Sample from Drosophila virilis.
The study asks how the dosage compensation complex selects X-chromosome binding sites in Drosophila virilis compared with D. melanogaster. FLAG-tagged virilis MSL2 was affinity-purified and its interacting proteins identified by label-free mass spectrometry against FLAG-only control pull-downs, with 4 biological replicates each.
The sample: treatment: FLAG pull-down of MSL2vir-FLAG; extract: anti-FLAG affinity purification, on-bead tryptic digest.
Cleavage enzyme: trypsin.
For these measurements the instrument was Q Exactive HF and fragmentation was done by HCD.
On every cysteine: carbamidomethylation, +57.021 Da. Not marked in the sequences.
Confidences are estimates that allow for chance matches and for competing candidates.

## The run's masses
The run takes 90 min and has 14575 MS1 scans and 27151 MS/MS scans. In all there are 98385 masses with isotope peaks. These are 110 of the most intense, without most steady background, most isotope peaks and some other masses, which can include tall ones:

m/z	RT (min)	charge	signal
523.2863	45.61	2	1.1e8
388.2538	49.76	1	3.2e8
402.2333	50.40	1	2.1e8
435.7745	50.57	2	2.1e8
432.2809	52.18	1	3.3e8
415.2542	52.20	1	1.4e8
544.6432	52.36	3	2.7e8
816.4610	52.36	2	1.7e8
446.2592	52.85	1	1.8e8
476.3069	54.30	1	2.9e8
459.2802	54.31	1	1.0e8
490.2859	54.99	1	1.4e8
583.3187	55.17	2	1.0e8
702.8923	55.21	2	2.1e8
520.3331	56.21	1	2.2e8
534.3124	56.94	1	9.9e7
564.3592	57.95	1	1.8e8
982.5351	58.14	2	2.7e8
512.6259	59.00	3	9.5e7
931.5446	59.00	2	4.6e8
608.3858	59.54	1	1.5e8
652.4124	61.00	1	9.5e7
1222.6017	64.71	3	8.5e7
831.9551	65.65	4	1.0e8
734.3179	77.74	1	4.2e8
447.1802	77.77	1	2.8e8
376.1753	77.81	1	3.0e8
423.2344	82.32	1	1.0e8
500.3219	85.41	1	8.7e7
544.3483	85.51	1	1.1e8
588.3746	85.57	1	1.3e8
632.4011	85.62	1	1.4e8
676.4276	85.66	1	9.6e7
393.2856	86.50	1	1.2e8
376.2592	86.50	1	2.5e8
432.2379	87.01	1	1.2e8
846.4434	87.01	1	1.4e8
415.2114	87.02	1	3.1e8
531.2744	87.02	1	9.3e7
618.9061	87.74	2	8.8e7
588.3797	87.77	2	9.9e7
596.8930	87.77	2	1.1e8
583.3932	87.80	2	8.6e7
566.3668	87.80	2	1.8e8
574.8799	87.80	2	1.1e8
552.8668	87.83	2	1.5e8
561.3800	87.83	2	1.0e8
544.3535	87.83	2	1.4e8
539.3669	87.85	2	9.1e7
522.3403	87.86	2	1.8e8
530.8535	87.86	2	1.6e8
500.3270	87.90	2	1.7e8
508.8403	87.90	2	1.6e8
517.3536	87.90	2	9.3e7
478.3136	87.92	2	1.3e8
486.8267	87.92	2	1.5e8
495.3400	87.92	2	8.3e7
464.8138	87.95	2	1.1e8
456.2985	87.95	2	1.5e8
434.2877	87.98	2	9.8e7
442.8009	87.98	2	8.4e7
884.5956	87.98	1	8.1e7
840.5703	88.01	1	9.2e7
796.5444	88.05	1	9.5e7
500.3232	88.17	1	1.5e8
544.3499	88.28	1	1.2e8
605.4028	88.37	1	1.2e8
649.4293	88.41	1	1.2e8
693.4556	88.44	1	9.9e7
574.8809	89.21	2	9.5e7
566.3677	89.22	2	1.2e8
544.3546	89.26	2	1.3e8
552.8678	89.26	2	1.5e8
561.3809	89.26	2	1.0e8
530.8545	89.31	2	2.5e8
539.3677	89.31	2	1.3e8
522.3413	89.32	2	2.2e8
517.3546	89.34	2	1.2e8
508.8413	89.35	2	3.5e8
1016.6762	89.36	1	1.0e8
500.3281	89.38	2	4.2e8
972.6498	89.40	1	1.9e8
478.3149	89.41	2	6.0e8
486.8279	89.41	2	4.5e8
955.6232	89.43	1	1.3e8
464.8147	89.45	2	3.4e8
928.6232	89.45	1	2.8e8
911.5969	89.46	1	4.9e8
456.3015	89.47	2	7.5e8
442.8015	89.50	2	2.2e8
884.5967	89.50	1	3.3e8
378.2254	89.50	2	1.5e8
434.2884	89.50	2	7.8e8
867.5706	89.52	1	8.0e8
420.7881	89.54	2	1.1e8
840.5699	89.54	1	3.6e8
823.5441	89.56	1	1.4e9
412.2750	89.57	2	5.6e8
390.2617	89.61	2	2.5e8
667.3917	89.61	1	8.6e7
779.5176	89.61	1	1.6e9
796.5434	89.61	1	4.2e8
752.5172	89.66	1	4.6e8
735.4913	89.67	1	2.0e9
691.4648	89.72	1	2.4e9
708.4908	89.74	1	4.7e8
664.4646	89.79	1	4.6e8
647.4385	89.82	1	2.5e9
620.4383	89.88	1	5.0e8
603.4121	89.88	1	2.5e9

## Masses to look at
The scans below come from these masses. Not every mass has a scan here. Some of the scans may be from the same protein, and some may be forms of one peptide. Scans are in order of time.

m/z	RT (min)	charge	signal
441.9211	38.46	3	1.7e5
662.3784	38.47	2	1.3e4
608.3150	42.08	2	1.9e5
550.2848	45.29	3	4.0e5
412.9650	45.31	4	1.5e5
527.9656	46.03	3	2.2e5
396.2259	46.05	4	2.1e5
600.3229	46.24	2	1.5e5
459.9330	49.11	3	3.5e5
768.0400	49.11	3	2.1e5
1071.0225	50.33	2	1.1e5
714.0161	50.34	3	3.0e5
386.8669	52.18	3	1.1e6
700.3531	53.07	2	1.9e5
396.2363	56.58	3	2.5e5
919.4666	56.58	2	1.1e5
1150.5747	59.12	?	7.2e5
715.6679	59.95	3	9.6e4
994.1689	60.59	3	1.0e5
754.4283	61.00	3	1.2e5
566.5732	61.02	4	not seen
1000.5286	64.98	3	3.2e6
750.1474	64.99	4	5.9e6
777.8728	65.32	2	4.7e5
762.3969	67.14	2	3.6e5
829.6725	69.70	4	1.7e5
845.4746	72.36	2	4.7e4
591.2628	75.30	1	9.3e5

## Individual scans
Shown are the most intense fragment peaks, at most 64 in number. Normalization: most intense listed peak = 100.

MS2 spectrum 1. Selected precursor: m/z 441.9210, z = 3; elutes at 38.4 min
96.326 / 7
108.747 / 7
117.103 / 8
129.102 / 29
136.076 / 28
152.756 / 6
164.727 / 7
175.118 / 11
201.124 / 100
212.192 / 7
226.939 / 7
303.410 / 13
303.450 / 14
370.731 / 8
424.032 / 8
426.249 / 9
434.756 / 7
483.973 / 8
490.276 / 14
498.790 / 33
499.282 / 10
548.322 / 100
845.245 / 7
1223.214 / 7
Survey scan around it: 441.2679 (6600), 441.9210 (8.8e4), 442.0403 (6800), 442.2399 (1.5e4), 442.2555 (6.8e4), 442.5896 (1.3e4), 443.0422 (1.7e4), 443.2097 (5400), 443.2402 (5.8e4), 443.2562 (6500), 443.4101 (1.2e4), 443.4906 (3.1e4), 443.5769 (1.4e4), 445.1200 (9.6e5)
Best hit: DIVQQPSKRPR
ID confidence: fairly high
From: ELYS-like domain-containing protein (Dvir\GJ15958, B4MAQ3)
Assigned peaks: y1 = 175.12, a2 = 201.12, y6(2+) = 370.73, y7-17(2+) = 426.25, y7(2+) = 434.76, y8-17(2+) = 490.28, y8(2+) = 498.79, y9(2+) = 548.32

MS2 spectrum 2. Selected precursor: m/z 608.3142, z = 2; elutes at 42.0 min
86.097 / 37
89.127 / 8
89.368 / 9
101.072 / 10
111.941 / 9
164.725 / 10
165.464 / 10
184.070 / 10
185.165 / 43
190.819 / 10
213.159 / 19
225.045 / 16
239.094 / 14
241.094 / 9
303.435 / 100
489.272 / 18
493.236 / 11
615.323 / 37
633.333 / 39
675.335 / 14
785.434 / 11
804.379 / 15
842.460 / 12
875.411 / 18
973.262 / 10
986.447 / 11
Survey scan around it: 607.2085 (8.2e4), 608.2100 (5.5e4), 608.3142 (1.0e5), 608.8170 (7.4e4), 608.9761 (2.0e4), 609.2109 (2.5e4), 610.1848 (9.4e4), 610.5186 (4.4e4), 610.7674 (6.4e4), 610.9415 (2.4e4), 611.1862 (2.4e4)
Best hit: IVQAEGEAEAAK
ID confidence: fairly high
From: Prohibitin (Dvir\GJ20339, B4LQ86)
Assigned peaks: imm L/I = 86.10, imm Q = 101.07, a2 = 185.17, b2 = 213.16, y5 = 489.27, y10-18(2+) = 493.24, y7 = 675.34, y8 = 804.38, y9 = 875.41, y10-17 = 986.45

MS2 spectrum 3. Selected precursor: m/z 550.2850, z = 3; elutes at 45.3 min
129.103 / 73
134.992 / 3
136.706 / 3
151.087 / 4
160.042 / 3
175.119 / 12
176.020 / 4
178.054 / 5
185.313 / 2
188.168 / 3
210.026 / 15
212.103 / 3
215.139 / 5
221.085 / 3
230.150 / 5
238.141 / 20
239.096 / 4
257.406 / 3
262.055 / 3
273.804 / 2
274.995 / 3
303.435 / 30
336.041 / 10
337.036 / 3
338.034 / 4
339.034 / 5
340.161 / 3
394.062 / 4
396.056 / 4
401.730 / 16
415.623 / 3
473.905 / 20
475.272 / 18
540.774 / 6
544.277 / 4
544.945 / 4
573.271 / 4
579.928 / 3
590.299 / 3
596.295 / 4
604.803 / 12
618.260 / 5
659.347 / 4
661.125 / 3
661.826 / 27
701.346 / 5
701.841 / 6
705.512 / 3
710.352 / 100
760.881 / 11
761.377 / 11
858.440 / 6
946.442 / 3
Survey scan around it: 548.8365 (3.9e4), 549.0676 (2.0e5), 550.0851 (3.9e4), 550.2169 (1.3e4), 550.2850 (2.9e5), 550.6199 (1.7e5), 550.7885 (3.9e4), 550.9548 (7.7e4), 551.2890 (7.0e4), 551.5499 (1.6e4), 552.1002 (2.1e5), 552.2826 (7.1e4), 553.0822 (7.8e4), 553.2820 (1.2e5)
Best hit: KTPNQYDVIDSGRR
ID confidence: high
From: SANT domain-containing protein (Dvir\GJ16605, A0A0Q9W733)
Assigned peaks: y1 = 175.12, internal PN = 212.10, b2 = 230.15, y4(2+) = 238.14, internal PNQ = 340.16, y7(2+) = 401.73, y12(3+) = 473.91, y4 = 475.27, y9(2+) = 540.77, precursor-18(3+) = 544.28, y5-17 = 573.27, y5 = 590.30, y10-17(2+) = 596.30, y10(2+) = 604.80, y11(2+) = 661.83, y12-18(2+) = 701.35, y12-17(2+) = 701.84, y12(2+) = 710.35, y13(2+) = 760.88, y13(2+) 13C = 761.38

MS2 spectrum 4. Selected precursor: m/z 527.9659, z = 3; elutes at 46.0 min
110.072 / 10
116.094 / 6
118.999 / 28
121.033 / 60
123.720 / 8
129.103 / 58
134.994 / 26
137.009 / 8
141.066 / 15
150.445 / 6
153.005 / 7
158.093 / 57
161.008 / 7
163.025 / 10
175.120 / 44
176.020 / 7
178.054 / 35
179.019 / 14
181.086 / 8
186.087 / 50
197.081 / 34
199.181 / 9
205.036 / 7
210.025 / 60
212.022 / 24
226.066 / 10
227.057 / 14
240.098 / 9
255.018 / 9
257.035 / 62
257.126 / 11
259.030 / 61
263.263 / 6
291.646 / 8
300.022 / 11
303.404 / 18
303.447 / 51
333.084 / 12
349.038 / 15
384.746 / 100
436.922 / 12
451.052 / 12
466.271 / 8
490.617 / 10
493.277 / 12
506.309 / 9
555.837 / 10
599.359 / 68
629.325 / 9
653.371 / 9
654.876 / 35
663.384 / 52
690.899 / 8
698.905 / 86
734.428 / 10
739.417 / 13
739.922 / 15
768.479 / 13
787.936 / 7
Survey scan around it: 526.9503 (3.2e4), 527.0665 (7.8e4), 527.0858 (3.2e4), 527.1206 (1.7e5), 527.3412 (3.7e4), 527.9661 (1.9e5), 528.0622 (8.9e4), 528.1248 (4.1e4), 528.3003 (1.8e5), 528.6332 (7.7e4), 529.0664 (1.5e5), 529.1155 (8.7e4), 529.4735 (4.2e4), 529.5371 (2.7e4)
Best hit: NAAQSVKDVPQLRR
ID confidence: high
From: ELYS-like domain-containing protein (Dvir\GJ15958, B4MAQ3)
Assigned peaks: a2 = 158.09, y1 = 175.12, b2 = 186.09, b3-17 = 240.10, b3 = 257.13, y6(2+) = 384.75, y12(3+) = 466.27, y8(2+) = 506.31, y9(2+) = 555.84, y10(2+) = 599.36, y11-17(2+) = 654.88, y11(2+) = 663.38, y12(2+) = 698.91, y13(2+) = 734.43, y6 = 768.48

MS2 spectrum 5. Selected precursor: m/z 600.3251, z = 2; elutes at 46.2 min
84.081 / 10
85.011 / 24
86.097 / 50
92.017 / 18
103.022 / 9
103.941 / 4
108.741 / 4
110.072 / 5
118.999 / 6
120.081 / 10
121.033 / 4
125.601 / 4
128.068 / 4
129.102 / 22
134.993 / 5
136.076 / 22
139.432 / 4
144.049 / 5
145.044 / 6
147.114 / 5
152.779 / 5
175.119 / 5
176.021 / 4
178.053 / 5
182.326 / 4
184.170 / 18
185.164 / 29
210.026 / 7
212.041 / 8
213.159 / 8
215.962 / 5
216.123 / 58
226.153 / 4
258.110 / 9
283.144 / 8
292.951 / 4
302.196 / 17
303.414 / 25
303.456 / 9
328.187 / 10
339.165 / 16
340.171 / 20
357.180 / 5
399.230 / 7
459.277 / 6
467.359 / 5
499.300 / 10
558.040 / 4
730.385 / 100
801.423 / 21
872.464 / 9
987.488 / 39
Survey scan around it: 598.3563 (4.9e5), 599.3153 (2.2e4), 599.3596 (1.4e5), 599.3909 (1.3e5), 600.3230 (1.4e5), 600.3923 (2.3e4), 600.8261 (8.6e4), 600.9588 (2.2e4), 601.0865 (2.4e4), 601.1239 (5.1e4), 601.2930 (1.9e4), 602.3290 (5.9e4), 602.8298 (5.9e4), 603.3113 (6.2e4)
Best hit: IVDAAPSVANSR
ID confidence: fairly high
From: Chromatin target of PRMT1 protein C-terminal domain-containing protein (Dvir\GJ24596, B4LZQ7)
Assigned peaks: imm L/I = 86.10, y1 = 175.12, a2 = 185.16, b2 = 213.16, internal DAA = 258.11, b3 = 328.19, y7-17(2+) = 357.18, y7 = 730.39, y8 = 801.42, y9 = 872.46, y10 = 987.49

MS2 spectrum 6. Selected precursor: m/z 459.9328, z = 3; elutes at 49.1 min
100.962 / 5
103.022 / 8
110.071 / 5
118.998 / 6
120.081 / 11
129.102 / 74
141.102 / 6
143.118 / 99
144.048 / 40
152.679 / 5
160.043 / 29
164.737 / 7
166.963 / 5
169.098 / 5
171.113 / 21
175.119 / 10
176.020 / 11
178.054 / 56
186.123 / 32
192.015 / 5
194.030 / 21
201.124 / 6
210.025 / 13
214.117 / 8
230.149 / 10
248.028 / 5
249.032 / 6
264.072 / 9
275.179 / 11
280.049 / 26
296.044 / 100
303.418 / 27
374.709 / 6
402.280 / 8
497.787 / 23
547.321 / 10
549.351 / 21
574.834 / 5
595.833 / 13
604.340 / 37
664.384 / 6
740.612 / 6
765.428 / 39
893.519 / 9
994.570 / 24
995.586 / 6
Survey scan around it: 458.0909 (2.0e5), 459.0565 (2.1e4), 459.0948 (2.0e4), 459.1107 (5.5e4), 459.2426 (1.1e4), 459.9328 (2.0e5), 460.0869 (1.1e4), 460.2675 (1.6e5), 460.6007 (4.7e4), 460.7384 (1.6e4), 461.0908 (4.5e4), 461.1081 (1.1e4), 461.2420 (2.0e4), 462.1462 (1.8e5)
Best hit: GLNVTKTDFKVR
ID confidence: high
From: Pre-rRNA-processing protein Ipi1 N-terminal domain-containing protein (Dvir\GJ19399, B4M1Y6)
Assigned peaks: imm F = 120.08, a2 = 143.12, b2 = 171.11, y1 = 175.12, y4(2+) = 275.18, y3 = 402.28, y8(2+) = 497.79, y9(2+) = 547.32, y4 = 549.35, y10-17(2+) = 595.83, y10(2+) = 604.34, y6 = 765.43, y7 = 893.52, y8 = 994.57

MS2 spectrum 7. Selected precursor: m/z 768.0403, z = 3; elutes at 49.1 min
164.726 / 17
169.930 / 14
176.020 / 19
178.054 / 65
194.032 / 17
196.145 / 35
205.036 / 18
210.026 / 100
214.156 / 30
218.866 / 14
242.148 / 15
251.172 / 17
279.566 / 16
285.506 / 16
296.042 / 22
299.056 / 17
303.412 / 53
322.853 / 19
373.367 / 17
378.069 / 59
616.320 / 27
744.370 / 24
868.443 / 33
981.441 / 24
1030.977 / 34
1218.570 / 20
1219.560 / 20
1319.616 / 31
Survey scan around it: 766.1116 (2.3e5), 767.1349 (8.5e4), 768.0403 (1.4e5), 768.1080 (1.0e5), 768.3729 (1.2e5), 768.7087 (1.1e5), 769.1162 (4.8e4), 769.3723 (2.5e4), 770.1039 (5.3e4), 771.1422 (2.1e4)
Best hit: QIVINDYHTSQQMQGQQQR
ID confidence: fairly high
From: SANT domain-containing protein (Dvir\GJ16605, A0A0Q9W733)
Assigned peaks: a2 = 214.16, b2 = 242.15, y5 = 616.32, y6 = 744.37, y16(2+) = 981.44, y17(2+) = 1030.98, y10 = 1218.57, y11 = 1319.62

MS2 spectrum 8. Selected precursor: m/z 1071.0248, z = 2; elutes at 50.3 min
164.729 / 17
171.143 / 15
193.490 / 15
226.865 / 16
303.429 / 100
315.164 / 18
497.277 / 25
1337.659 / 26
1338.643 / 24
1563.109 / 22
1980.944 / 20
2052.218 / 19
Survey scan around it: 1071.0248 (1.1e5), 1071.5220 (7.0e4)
Best hit: NSISSGSAVYAGYEKEPQPR as its M+1 isotope
ID confidence: low
From: SANT domain-containing protein (Dvir\GJ16605, A0A0Q9W733), if the peptide is right
Assigned peaks: b3 = 315.16, y4 = 497.28, y11 = 1337.66

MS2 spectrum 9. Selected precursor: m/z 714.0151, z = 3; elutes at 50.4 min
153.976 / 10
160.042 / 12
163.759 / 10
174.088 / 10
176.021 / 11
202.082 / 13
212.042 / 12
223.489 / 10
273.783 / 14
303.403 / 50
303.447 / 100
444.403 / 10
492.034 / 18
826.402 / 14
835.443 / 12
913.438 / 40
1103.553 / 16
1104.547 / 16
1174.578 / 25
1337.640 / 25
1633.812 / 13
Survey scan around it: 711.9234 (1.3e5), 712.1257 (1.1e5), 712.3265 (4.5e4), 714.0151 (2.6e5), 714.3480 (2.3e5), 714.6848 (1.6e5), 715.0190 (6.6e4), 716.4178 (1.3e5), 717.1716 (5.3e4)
Best hit: NSISSGSAVYAGYEKEPQPR
ID confidence: fairly high
From: SANT domain-containing protein (Dvir\GJ16605, A0A0Q9W733)
Assigned peaks: a2 = 174.09, b2 = 202.08, y15(2+) = 826.40, y17(2+) = 913.44, y9 = 1103.55, y9 13C = 1104.55, y10 = 1174.58, y11 = 1337.64, y15-18 = 1633.81

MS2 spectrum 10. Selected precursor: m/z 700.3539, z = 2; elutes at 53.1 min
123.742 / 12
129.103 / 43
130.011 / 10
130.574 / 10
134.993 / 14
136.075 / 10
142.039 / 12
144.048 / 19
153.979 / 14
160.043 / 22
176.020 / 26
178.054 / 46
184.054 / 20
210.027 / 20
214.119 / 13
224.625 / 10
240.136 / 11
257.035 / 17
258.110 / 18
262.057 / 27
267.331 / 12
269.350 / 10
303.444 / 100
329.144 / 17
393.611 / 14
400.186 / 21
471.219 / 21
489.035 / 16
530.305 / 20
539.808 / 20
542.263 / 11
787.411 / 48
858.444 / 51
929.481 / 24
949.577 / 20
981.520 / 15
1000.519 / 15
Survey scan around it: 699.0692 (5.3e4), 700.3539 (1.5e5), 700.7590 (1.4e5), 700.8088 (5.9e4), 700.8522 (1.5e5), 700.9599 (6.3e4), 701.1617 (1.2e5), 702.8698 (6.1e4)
Best hit: AAADAAAAAADAAAAAR
ID confidence: fairly high
From: C2H2-type domain-containing protein (Dvir\GJ21991, B4LQ71)
Assigned peaks: b3 = 214.12, internal AAD = 258.11, b4 = 329.14, b5 = 400.19, b6 = 471.22, y6 = 530.31, b7 = 542.26, y9 = 787.41, y10 = 858.44, y11 = 929.48, y12 = 1000.52

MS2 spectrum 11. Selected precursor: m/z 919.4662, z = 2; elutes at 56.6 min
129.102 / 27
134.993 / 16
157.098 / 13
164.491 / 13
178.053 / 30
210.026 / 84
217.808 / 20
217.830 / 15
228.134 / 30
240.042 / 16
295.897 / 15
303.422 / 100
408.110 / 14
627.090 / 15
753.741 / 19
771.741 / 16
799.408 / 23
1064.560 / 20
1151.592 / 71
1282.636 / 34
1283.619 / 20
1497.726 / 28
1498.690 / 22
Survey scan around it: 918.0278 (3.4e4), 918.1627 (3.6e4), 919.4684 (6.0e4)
Best hit: VGALSQMSTTNQGQFIR
ID confidence: fairly high
From: Transcription factor (Dvir\GJ20546, B4LMQ2)
Assigned peaks: a2 = 129.10, b2 = 157.10, b3 = 228.13, y9 = 1064.56, y10 = 1151.59, y11 = 1282.64, y13 = 1497.73

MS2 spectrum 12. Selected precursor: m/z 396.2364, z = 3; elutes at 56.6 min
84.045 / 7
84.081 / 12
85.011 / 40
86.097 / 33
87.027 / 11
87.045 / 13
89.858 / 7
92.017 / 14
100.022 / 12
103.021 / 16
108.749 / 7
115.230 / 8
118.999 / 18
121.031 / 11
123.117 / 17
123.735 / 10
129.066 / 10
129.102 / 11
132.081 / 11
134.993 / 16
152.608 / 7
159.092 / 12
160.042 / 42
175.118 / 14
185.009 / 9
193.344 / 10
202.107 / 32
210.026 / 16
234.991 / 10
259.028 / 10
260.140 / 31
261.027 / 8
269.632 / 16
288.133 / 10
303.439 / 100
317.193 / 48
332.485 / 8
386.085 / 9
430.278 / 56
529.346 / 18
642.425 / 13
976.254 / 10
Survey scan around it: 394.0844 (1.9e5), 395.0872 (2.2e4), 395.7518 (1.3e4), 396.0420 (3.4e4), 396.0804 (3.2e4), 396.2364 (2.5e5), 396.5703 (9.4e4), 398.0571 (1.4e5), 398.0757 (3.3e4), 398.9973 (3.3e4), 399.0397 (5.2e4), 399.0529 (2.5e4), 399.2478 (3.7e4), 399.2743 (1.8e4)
Best hit: TWEKLVLAAR
ID confidence: high
From: Small ribosomal subunit protein uS2 (sta, B4MB32)
Assigned peaks: imm E-18 = 84.05, imm K-17 = 84.08, imm L/I = 86.10, imm W = 159.09, y1 = 175.12, a2 = 260.14, b2 = 288.13, y3 = 317.19, y4 = 430.28, y5 = 529.35, y6 = 642.43

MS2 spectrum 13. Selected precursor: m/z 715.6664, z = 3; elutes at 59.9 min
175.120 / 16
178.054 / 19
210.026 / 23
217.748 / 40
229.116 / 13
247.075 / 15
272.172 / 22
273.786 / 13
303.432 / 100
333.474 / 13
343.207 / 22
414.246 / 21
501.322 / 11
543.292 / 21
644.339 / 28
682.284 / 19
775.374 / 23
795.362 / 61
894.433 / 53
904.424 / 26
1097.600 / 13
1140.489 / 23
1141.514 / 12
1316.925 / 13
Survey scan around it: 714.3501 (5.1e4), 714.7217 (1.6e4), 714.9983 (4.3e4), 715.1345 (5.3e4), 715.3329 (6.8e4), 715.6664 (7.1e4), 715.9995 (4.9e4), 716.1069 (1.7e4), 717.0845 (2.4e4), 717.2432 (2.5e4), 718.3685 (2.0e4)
Best hit: ATDHGAELVMDVEMTEAAPR as its M+2 isotope
ID confidence: high
From: ELYS-like domain-containing protein (Dvir\GJ15958, B4MAQ3)
Assigned peaks: y1 = 175.12, internal MD = 247.08, y2 = 272.17, y3 = 343.21, y4 = 414.25, y5 = 543.29, y6 = 644.34, b7 = 682.28, y7 = 775.37, b8 = 795.36, b9 = 894.43, y8 = 904.42, b11 = 1140.49

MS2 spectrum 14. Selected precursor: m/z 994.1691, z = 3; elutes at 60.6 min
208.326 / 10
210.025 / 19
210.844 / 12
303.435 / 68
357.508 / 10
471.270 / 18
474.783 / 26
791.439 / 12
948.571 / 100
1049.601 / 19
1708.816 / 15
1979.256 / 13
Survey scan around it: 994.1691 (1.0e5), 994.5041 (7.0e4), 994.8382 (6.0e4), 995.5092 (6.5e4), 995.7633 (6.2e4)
Best hit: SNSALSEEQLTPDASTAASATPPVALPAQR
ID confidence: low
From: ELYS-like domain-containing protein (Dvir\GJ15958, B4MAQ3), if the peptide is right
Assigned peaks: y4 = 471.27, y9(2+) = 474.78, y9 = 948.57, y10 = 1049.60

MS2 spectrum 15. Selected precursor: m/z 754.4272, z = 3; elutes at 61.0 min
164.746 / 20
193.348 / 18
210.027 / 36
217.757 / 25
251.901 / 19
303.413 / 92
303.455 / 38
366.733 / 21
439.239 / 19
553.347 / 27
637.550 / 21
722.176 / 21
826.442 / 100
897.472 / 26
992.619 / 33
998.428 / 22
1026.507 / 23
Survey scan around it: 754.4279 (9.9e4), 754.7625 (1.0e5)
Best hit: KLLARPLEAIEEAGESPALPR as its M+1 isotope
ID confidence: fairly high
From: ELYS-like domain-containing protein (Dvir\GJ15958, B4MAQ3)
Assigned peaks: y5 = 553.35, y8 = 826.44, y9 = 897.47, b9 = 992.62, y10 = 1026.51

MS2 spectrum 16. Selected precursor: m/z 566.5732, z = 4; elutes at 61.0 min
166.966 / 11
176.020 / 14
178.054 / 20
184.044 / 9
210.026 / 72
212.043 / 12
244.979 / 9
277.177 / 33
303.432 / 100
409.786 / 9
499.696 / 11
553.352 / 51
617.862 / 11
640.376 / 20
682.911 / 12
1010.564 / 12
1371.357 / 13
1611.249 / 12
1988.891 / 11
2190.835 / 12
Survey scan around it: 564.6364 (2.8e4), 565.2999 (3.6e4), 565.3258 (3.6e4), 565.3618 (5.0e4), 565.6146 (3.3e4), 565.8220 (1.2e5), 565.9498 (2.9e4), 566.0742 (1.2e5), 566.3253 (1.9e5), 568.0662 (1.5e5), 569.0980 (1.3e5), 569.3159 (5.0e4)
Best hit: KLLARPLEAIEEAGESPALPR as its M+3 isotope
ID confidence: low
From: ELYS-like domain-containing protein (Dvir\GJ15958, B4MAQ3), if the peptide is right
Assigned peaks: y5(2+) = 277.18, y5 = 553.35, y6 = 640.38

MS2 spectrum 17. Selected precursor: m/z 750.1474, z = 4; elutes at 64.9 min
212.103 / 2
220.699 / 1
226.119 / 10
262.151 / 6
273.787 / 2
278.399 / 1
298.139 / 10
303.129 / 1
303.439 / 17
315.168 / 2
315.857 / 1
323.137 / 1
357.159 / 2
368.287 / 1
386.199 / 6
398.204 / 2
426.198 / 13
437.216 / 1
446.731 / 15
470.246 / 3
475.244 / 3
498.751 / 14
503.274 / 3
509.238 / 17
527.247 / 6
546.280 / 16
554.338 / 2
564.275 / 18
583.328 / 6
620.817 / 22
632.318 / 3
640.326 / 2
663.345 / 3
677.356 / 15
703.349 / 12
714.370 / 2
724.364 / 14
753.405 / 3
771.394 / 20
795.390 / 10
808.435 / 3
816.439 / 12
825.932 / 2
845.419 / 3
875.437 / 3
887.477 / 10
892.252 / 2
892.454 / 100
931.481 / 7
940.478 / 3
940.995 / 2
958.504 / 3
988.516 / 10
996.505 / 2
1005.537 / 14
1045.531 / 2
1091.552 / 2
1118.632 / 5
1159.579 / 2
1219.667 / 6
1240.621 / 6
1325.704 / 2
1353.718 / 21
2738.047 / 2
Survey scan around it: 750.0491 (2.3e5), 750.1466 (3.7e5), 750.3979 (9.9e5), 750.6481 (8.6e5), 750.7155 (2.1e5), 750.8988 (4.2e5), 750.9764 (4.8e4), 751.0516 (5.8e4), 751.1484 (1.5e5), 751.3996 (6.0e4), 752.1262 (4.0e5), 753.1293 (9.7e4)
Best hit: GPACLHTLYNLLLAPFDDLLPSGASVSR
ID confidence: low
From: Uncharacterized protein (Dvir\GJ15345, B4MD16), if the peptide is right
Assigned peaks: b3 = 226.12, y2 = 262.15, internal SGAS = 303.13, internal GASV = 315.17, b10(2+) = 564.28, b11(2+) = 620.82, y7 = 663.35, b12(2+) = 677.36, b17-17(2+) = 940.48, b21-17(2+) = 1159.58, b11 = 1240.62, a12 = 1325.70, b12 = 1353.72
Another precursor seems to contribute: VQRAVCMLSNTTAIAEAWAR (3+), giving y4 = 503.27, y5 = 632.32, y7 = 816.44, b7 = 845.42, y8 = 887.48, b8 = 958.50, b9 = 1045.53

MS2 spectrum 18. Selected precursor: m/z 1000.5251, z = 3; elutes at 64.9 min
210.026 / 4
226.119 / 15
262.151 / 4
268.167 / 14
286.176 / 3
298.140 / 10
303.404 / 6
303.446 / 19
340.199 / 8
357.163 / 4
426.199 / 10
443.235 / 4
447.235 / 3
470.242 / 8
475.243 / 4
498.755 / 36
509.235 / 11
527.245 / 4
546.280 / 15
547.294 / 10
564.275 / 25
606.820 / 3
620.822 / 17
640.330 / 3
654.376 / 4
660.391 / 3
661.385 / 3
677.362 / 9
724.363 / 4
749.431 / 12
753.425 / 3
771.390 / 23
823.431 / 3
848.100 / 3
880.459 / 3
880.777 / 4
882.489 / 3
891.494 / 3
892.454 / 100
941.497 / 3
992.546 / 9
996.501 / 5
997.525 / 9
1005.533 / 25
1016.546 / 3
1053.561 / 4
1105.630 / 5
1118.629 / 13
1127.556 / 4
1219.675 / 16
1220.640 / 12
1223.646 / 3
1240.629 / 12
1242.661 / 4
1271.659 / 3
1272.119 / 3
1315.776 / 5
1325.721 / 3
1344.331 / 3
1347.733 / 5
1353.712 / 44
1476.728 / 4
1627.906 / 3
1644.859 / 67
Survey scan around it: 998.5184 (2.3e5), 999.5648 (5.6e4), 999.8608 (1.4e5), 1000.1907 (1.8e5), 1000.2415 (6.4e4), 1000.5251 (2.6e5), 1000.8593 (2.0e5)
Best hit: unidentified

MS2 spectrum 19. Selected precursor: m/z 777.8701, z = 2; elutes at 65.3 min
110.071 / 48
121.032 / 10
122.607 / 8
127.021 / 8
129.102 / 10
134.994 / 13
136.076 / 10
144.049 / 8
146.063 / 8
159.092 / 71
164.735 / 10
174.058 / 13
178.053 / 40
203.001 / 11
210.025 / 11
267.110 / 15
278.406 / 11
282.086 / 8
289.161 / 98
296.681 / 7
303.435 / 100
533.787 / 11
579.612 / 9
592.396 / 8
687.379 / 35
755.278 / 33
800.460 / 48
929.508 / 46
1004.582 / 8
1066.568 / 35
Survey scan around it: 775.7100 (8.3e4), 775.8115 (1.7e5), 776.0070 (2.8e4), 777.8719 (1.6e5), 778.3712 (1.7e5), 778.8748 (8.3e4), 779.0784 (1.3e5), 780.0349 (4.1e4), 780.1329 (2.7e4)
Best hit: [Acetyl]-MEWHEIGLIDNR
ID confidence: high
From: ELYS-like domain-containing protein (Dvir\GJ15958, B4MAQ3)
Assigned peaks: imm H = 110.07, a1 = 146.06, imm W = 159.09, b1 = 174.06, internal HE = 267.11, y2 = 289.16, y9(2+) = 533.79, y6 = 687.38, b5 = 755.28, y7 = 800.46, y8 = 929.51, y9 = 1066.57

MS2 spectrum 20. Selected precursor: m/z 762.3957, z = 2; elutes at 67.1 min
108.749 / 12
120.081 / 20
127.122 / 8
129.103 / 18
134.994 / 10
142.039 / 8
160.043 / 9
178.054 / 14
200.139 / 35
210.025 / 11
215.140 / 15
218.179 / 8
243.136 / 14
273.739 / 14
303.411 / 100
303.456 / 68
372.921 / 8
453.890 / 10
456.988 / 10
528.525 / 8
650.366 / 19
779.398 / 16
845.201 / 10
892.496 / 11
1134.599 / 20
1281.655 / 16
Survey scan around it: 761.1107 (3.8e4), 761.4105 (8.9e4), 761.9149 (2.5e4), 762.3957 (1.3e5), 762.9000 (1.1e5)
Best hit: LEFGNALETFVQR
ID confidence: fairly high
From: ELYS-like domain-containing protein (Dvir\GJ15958, B4MAQ3)
Assigned peaks: imm F = 120.08, a2 = 215.14, b2 = 243.14, y5 = 650.37, y7 = 892.50, y10 = 1134.60, y11 = 1281.66

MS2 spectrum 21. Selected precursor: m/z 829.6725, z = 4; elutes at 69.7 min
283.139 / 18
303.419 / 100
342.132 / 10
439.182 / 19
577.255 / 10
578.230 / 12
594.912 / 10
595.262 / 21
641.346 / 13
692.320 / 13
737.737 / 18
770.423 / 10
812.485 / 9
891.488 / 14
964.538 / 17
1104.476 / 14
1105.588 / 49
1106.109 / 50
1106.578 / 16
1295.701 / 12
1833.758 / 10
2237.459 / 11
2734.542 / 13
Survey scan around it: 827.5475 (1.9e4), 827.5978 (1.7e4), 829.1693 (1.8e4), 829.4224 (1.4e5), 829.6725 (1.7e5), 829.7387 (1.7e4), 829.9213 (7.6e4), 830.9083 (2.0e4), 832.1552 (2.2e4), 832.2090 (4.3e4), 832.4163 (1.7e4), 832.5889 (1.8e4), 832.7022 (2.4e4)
Best hit: QAHGSNPPEDAPGQFSAQSLIDAIIKHEISR as its M+2 isotope
ID confidence: low
From: SANT domain-containing protein (Dvir\GJ16605, A0A0Q9W733), if the peptide is right
Assigned peaks: internal PGQ = 283.14, internal PED = 342.13, internal PPED = 439.18, b6-18 = 577.26, b6-17 = 578.23, b6 = 595.26, y5 = 641.35, b7 = 692.32, y17(2+) = 964.54, b11 = 1104.48, y20(2+) = 1105.59

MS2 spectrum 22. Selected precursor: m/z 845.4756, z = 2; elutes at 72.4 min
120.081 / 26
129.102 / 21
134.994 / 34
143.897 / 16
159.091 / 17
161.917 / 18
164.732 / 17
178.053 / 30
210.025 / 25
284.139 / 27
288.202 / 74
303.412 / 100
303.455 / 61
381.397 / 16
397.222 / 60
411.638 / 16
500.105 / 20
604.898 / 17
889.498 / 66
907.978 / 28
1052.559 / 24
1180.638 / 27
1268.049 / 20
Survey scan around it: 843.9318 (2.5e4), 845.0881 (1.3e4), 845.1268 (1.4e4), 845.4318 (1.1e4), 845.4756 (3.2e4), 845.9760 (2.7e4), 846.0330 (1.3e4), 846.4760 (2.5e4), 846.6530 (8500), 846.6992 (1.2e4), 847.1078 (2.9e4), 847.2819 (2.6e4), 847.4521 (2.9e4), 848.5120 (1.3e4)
Best hit: IPWIQYPIIYDIR
ID confidence: fairly high
From: Prohibitin (Dvir\GJ20339, B4LQ86)
Assigned peaks: imm W = 159.09, y2 = 288.20, b3 = 397.22, y7 = 889.50, y8 = 1052.56, y9 = 1180.64

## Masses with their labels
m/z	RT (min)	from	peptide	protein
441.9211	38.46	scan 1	DIVQQPSKRPR	ELYS-like domain-containing protein (B4MAQ3)
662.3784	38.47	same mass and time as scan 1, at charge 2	DIVQQPSKRPR	ELYS-like domain-containing protein (B4MAQ3)
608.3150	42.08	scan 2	IVQAEGEAEAAK	Prohibitin (B4LQ86)
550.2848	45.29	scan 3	KTPNQYDVIDSGRR	SANT domain-containing protein (A0A0Q9W733)
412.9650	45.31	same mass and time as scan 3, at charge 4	KTPNQYDVIDSGRR	SANT domain-containing protein (A0A0Q9W733)
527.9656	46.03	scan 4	NAAQSVKDVPQLRR	ELYS-like domain-containing protein (B4MAQ3)
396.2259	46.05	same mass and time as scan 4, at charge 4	NAAQSVKDVPQLRR	ELYS-like domain-containing protein (B4MAQ3)
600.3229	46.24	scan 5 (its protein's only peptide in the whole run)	IVDAAPSVANSR	Chromatin target of PRMT1 protein C-terminal domain-containing protein (B4LZQ7) (rests on one peptide)
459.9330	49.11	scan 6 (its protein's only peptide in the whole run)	GLNVTKTDFKVR	Pre-rRNA-processing protein Ipi1 N-terminal domain-containing protein (B4M1Y6) (rests on one peptide)
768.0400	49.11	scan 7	QIVINDYHTSQQMQGQQQR	SANT domain-containing protein (A0A0Q9W733)
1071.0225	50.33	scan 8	NSISSGSAVYAGYEKEPQPR as its M+1 isotope (uncertain)	SANT domain-containing protein (A0A0Q9W733), if the peptide is right
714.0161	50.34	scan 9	NSISSGSAVYAGYEKEPQPR	SANT domain-containing protein (A0A0Q9W733)
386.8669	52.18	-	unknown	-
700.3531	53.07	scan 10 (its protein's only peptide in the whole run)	AAADAAAAAADAAAAAR	C2H2-type domain-containing protein (B4LQ71) (rests on one peptide)
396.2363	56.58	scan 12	TWEKLVLAAR	sta
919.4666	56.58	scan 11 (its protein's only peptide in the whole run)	VGALSQMSTTNQGQFIR	Transcription factor (B4LMQ2) (rests on one peptide)
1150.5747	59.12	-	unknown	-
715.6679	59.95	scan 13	ATDHGAELVMDVEMTEAAPR as its M+2 isotope	ELYS-like domain-containing protein (B4MAQ3)
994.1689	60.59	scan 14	SNSALSEEQLTPDASTAASATPPVALPAQR (uncertain)	ELYS-like domain-containing protein (B4MAQ3), if the peptide is right
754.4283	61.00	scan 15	KLLARPLEAIEEAGESPALPR as its M+1 isotope	ELYS-like domain-containing protein (B4MAQ3)
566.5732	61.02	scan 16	KLLARPLEAIEEAGESPALPR as its M+3 isotope (uncertain)	ELYS-like domain-containing protein (B4MAQ3), if the peptide is right
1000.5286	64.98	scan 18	unknown	-
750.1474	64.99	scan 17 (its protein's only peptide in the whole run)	GPACLHTLYNLLLAPFDDLLPSGASVSR (only a guess)	Uncharacterized protein (B4MD16), if the peptide is right (rests on one peptide)
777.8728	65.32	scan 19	[Acetyl]-MEWHEIGLIDNR	ELYS-like domain-containing protein (B4MAQ3)
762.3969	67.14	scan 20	LEFGNALETFVQR	ELYS-like domain-containing protein (B4MAQ3)
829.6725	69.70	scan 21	QAHGSNPPEDAPGQFSAQSLIDAIIKHEISR as its M+2 isotope (uncertain)	SANT domain-containing protein (A0A0Q9W733), if the peptide is right
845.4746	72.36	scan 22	IPWIQYPIIYDIR	Prohibitin (B4LQ86)
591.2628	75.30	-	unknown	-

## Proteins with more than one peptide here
- Scans 1, 4, 13, 15, 19 and 20: 6 peptides of ELYS-like domain-containing protein (Dvir\GJ15958, B4MAQ3). These scans cover residues 1-12, 1059-1072, 1097-1120, 1762-1781 and 1961-1981 of its 2098 residues. Scans 14 and 16 may belong here too.
- Scans 2 and 22: 2 peptides of Prohibitin (Dvir\GJ20339, B4LQ86). These scans cover residues 73-85 and 226-237 of its 332 residues.
- Scans 3, 7 and 9: 3 peptides of SANT domain-containing protein (Dvir\GJ16605, A0A0Q9W733). These scans cover residues 2010-2028, 2054-2073 and 2727-2740 of its 2899 residues. Scans 8 and 21 may belong here too.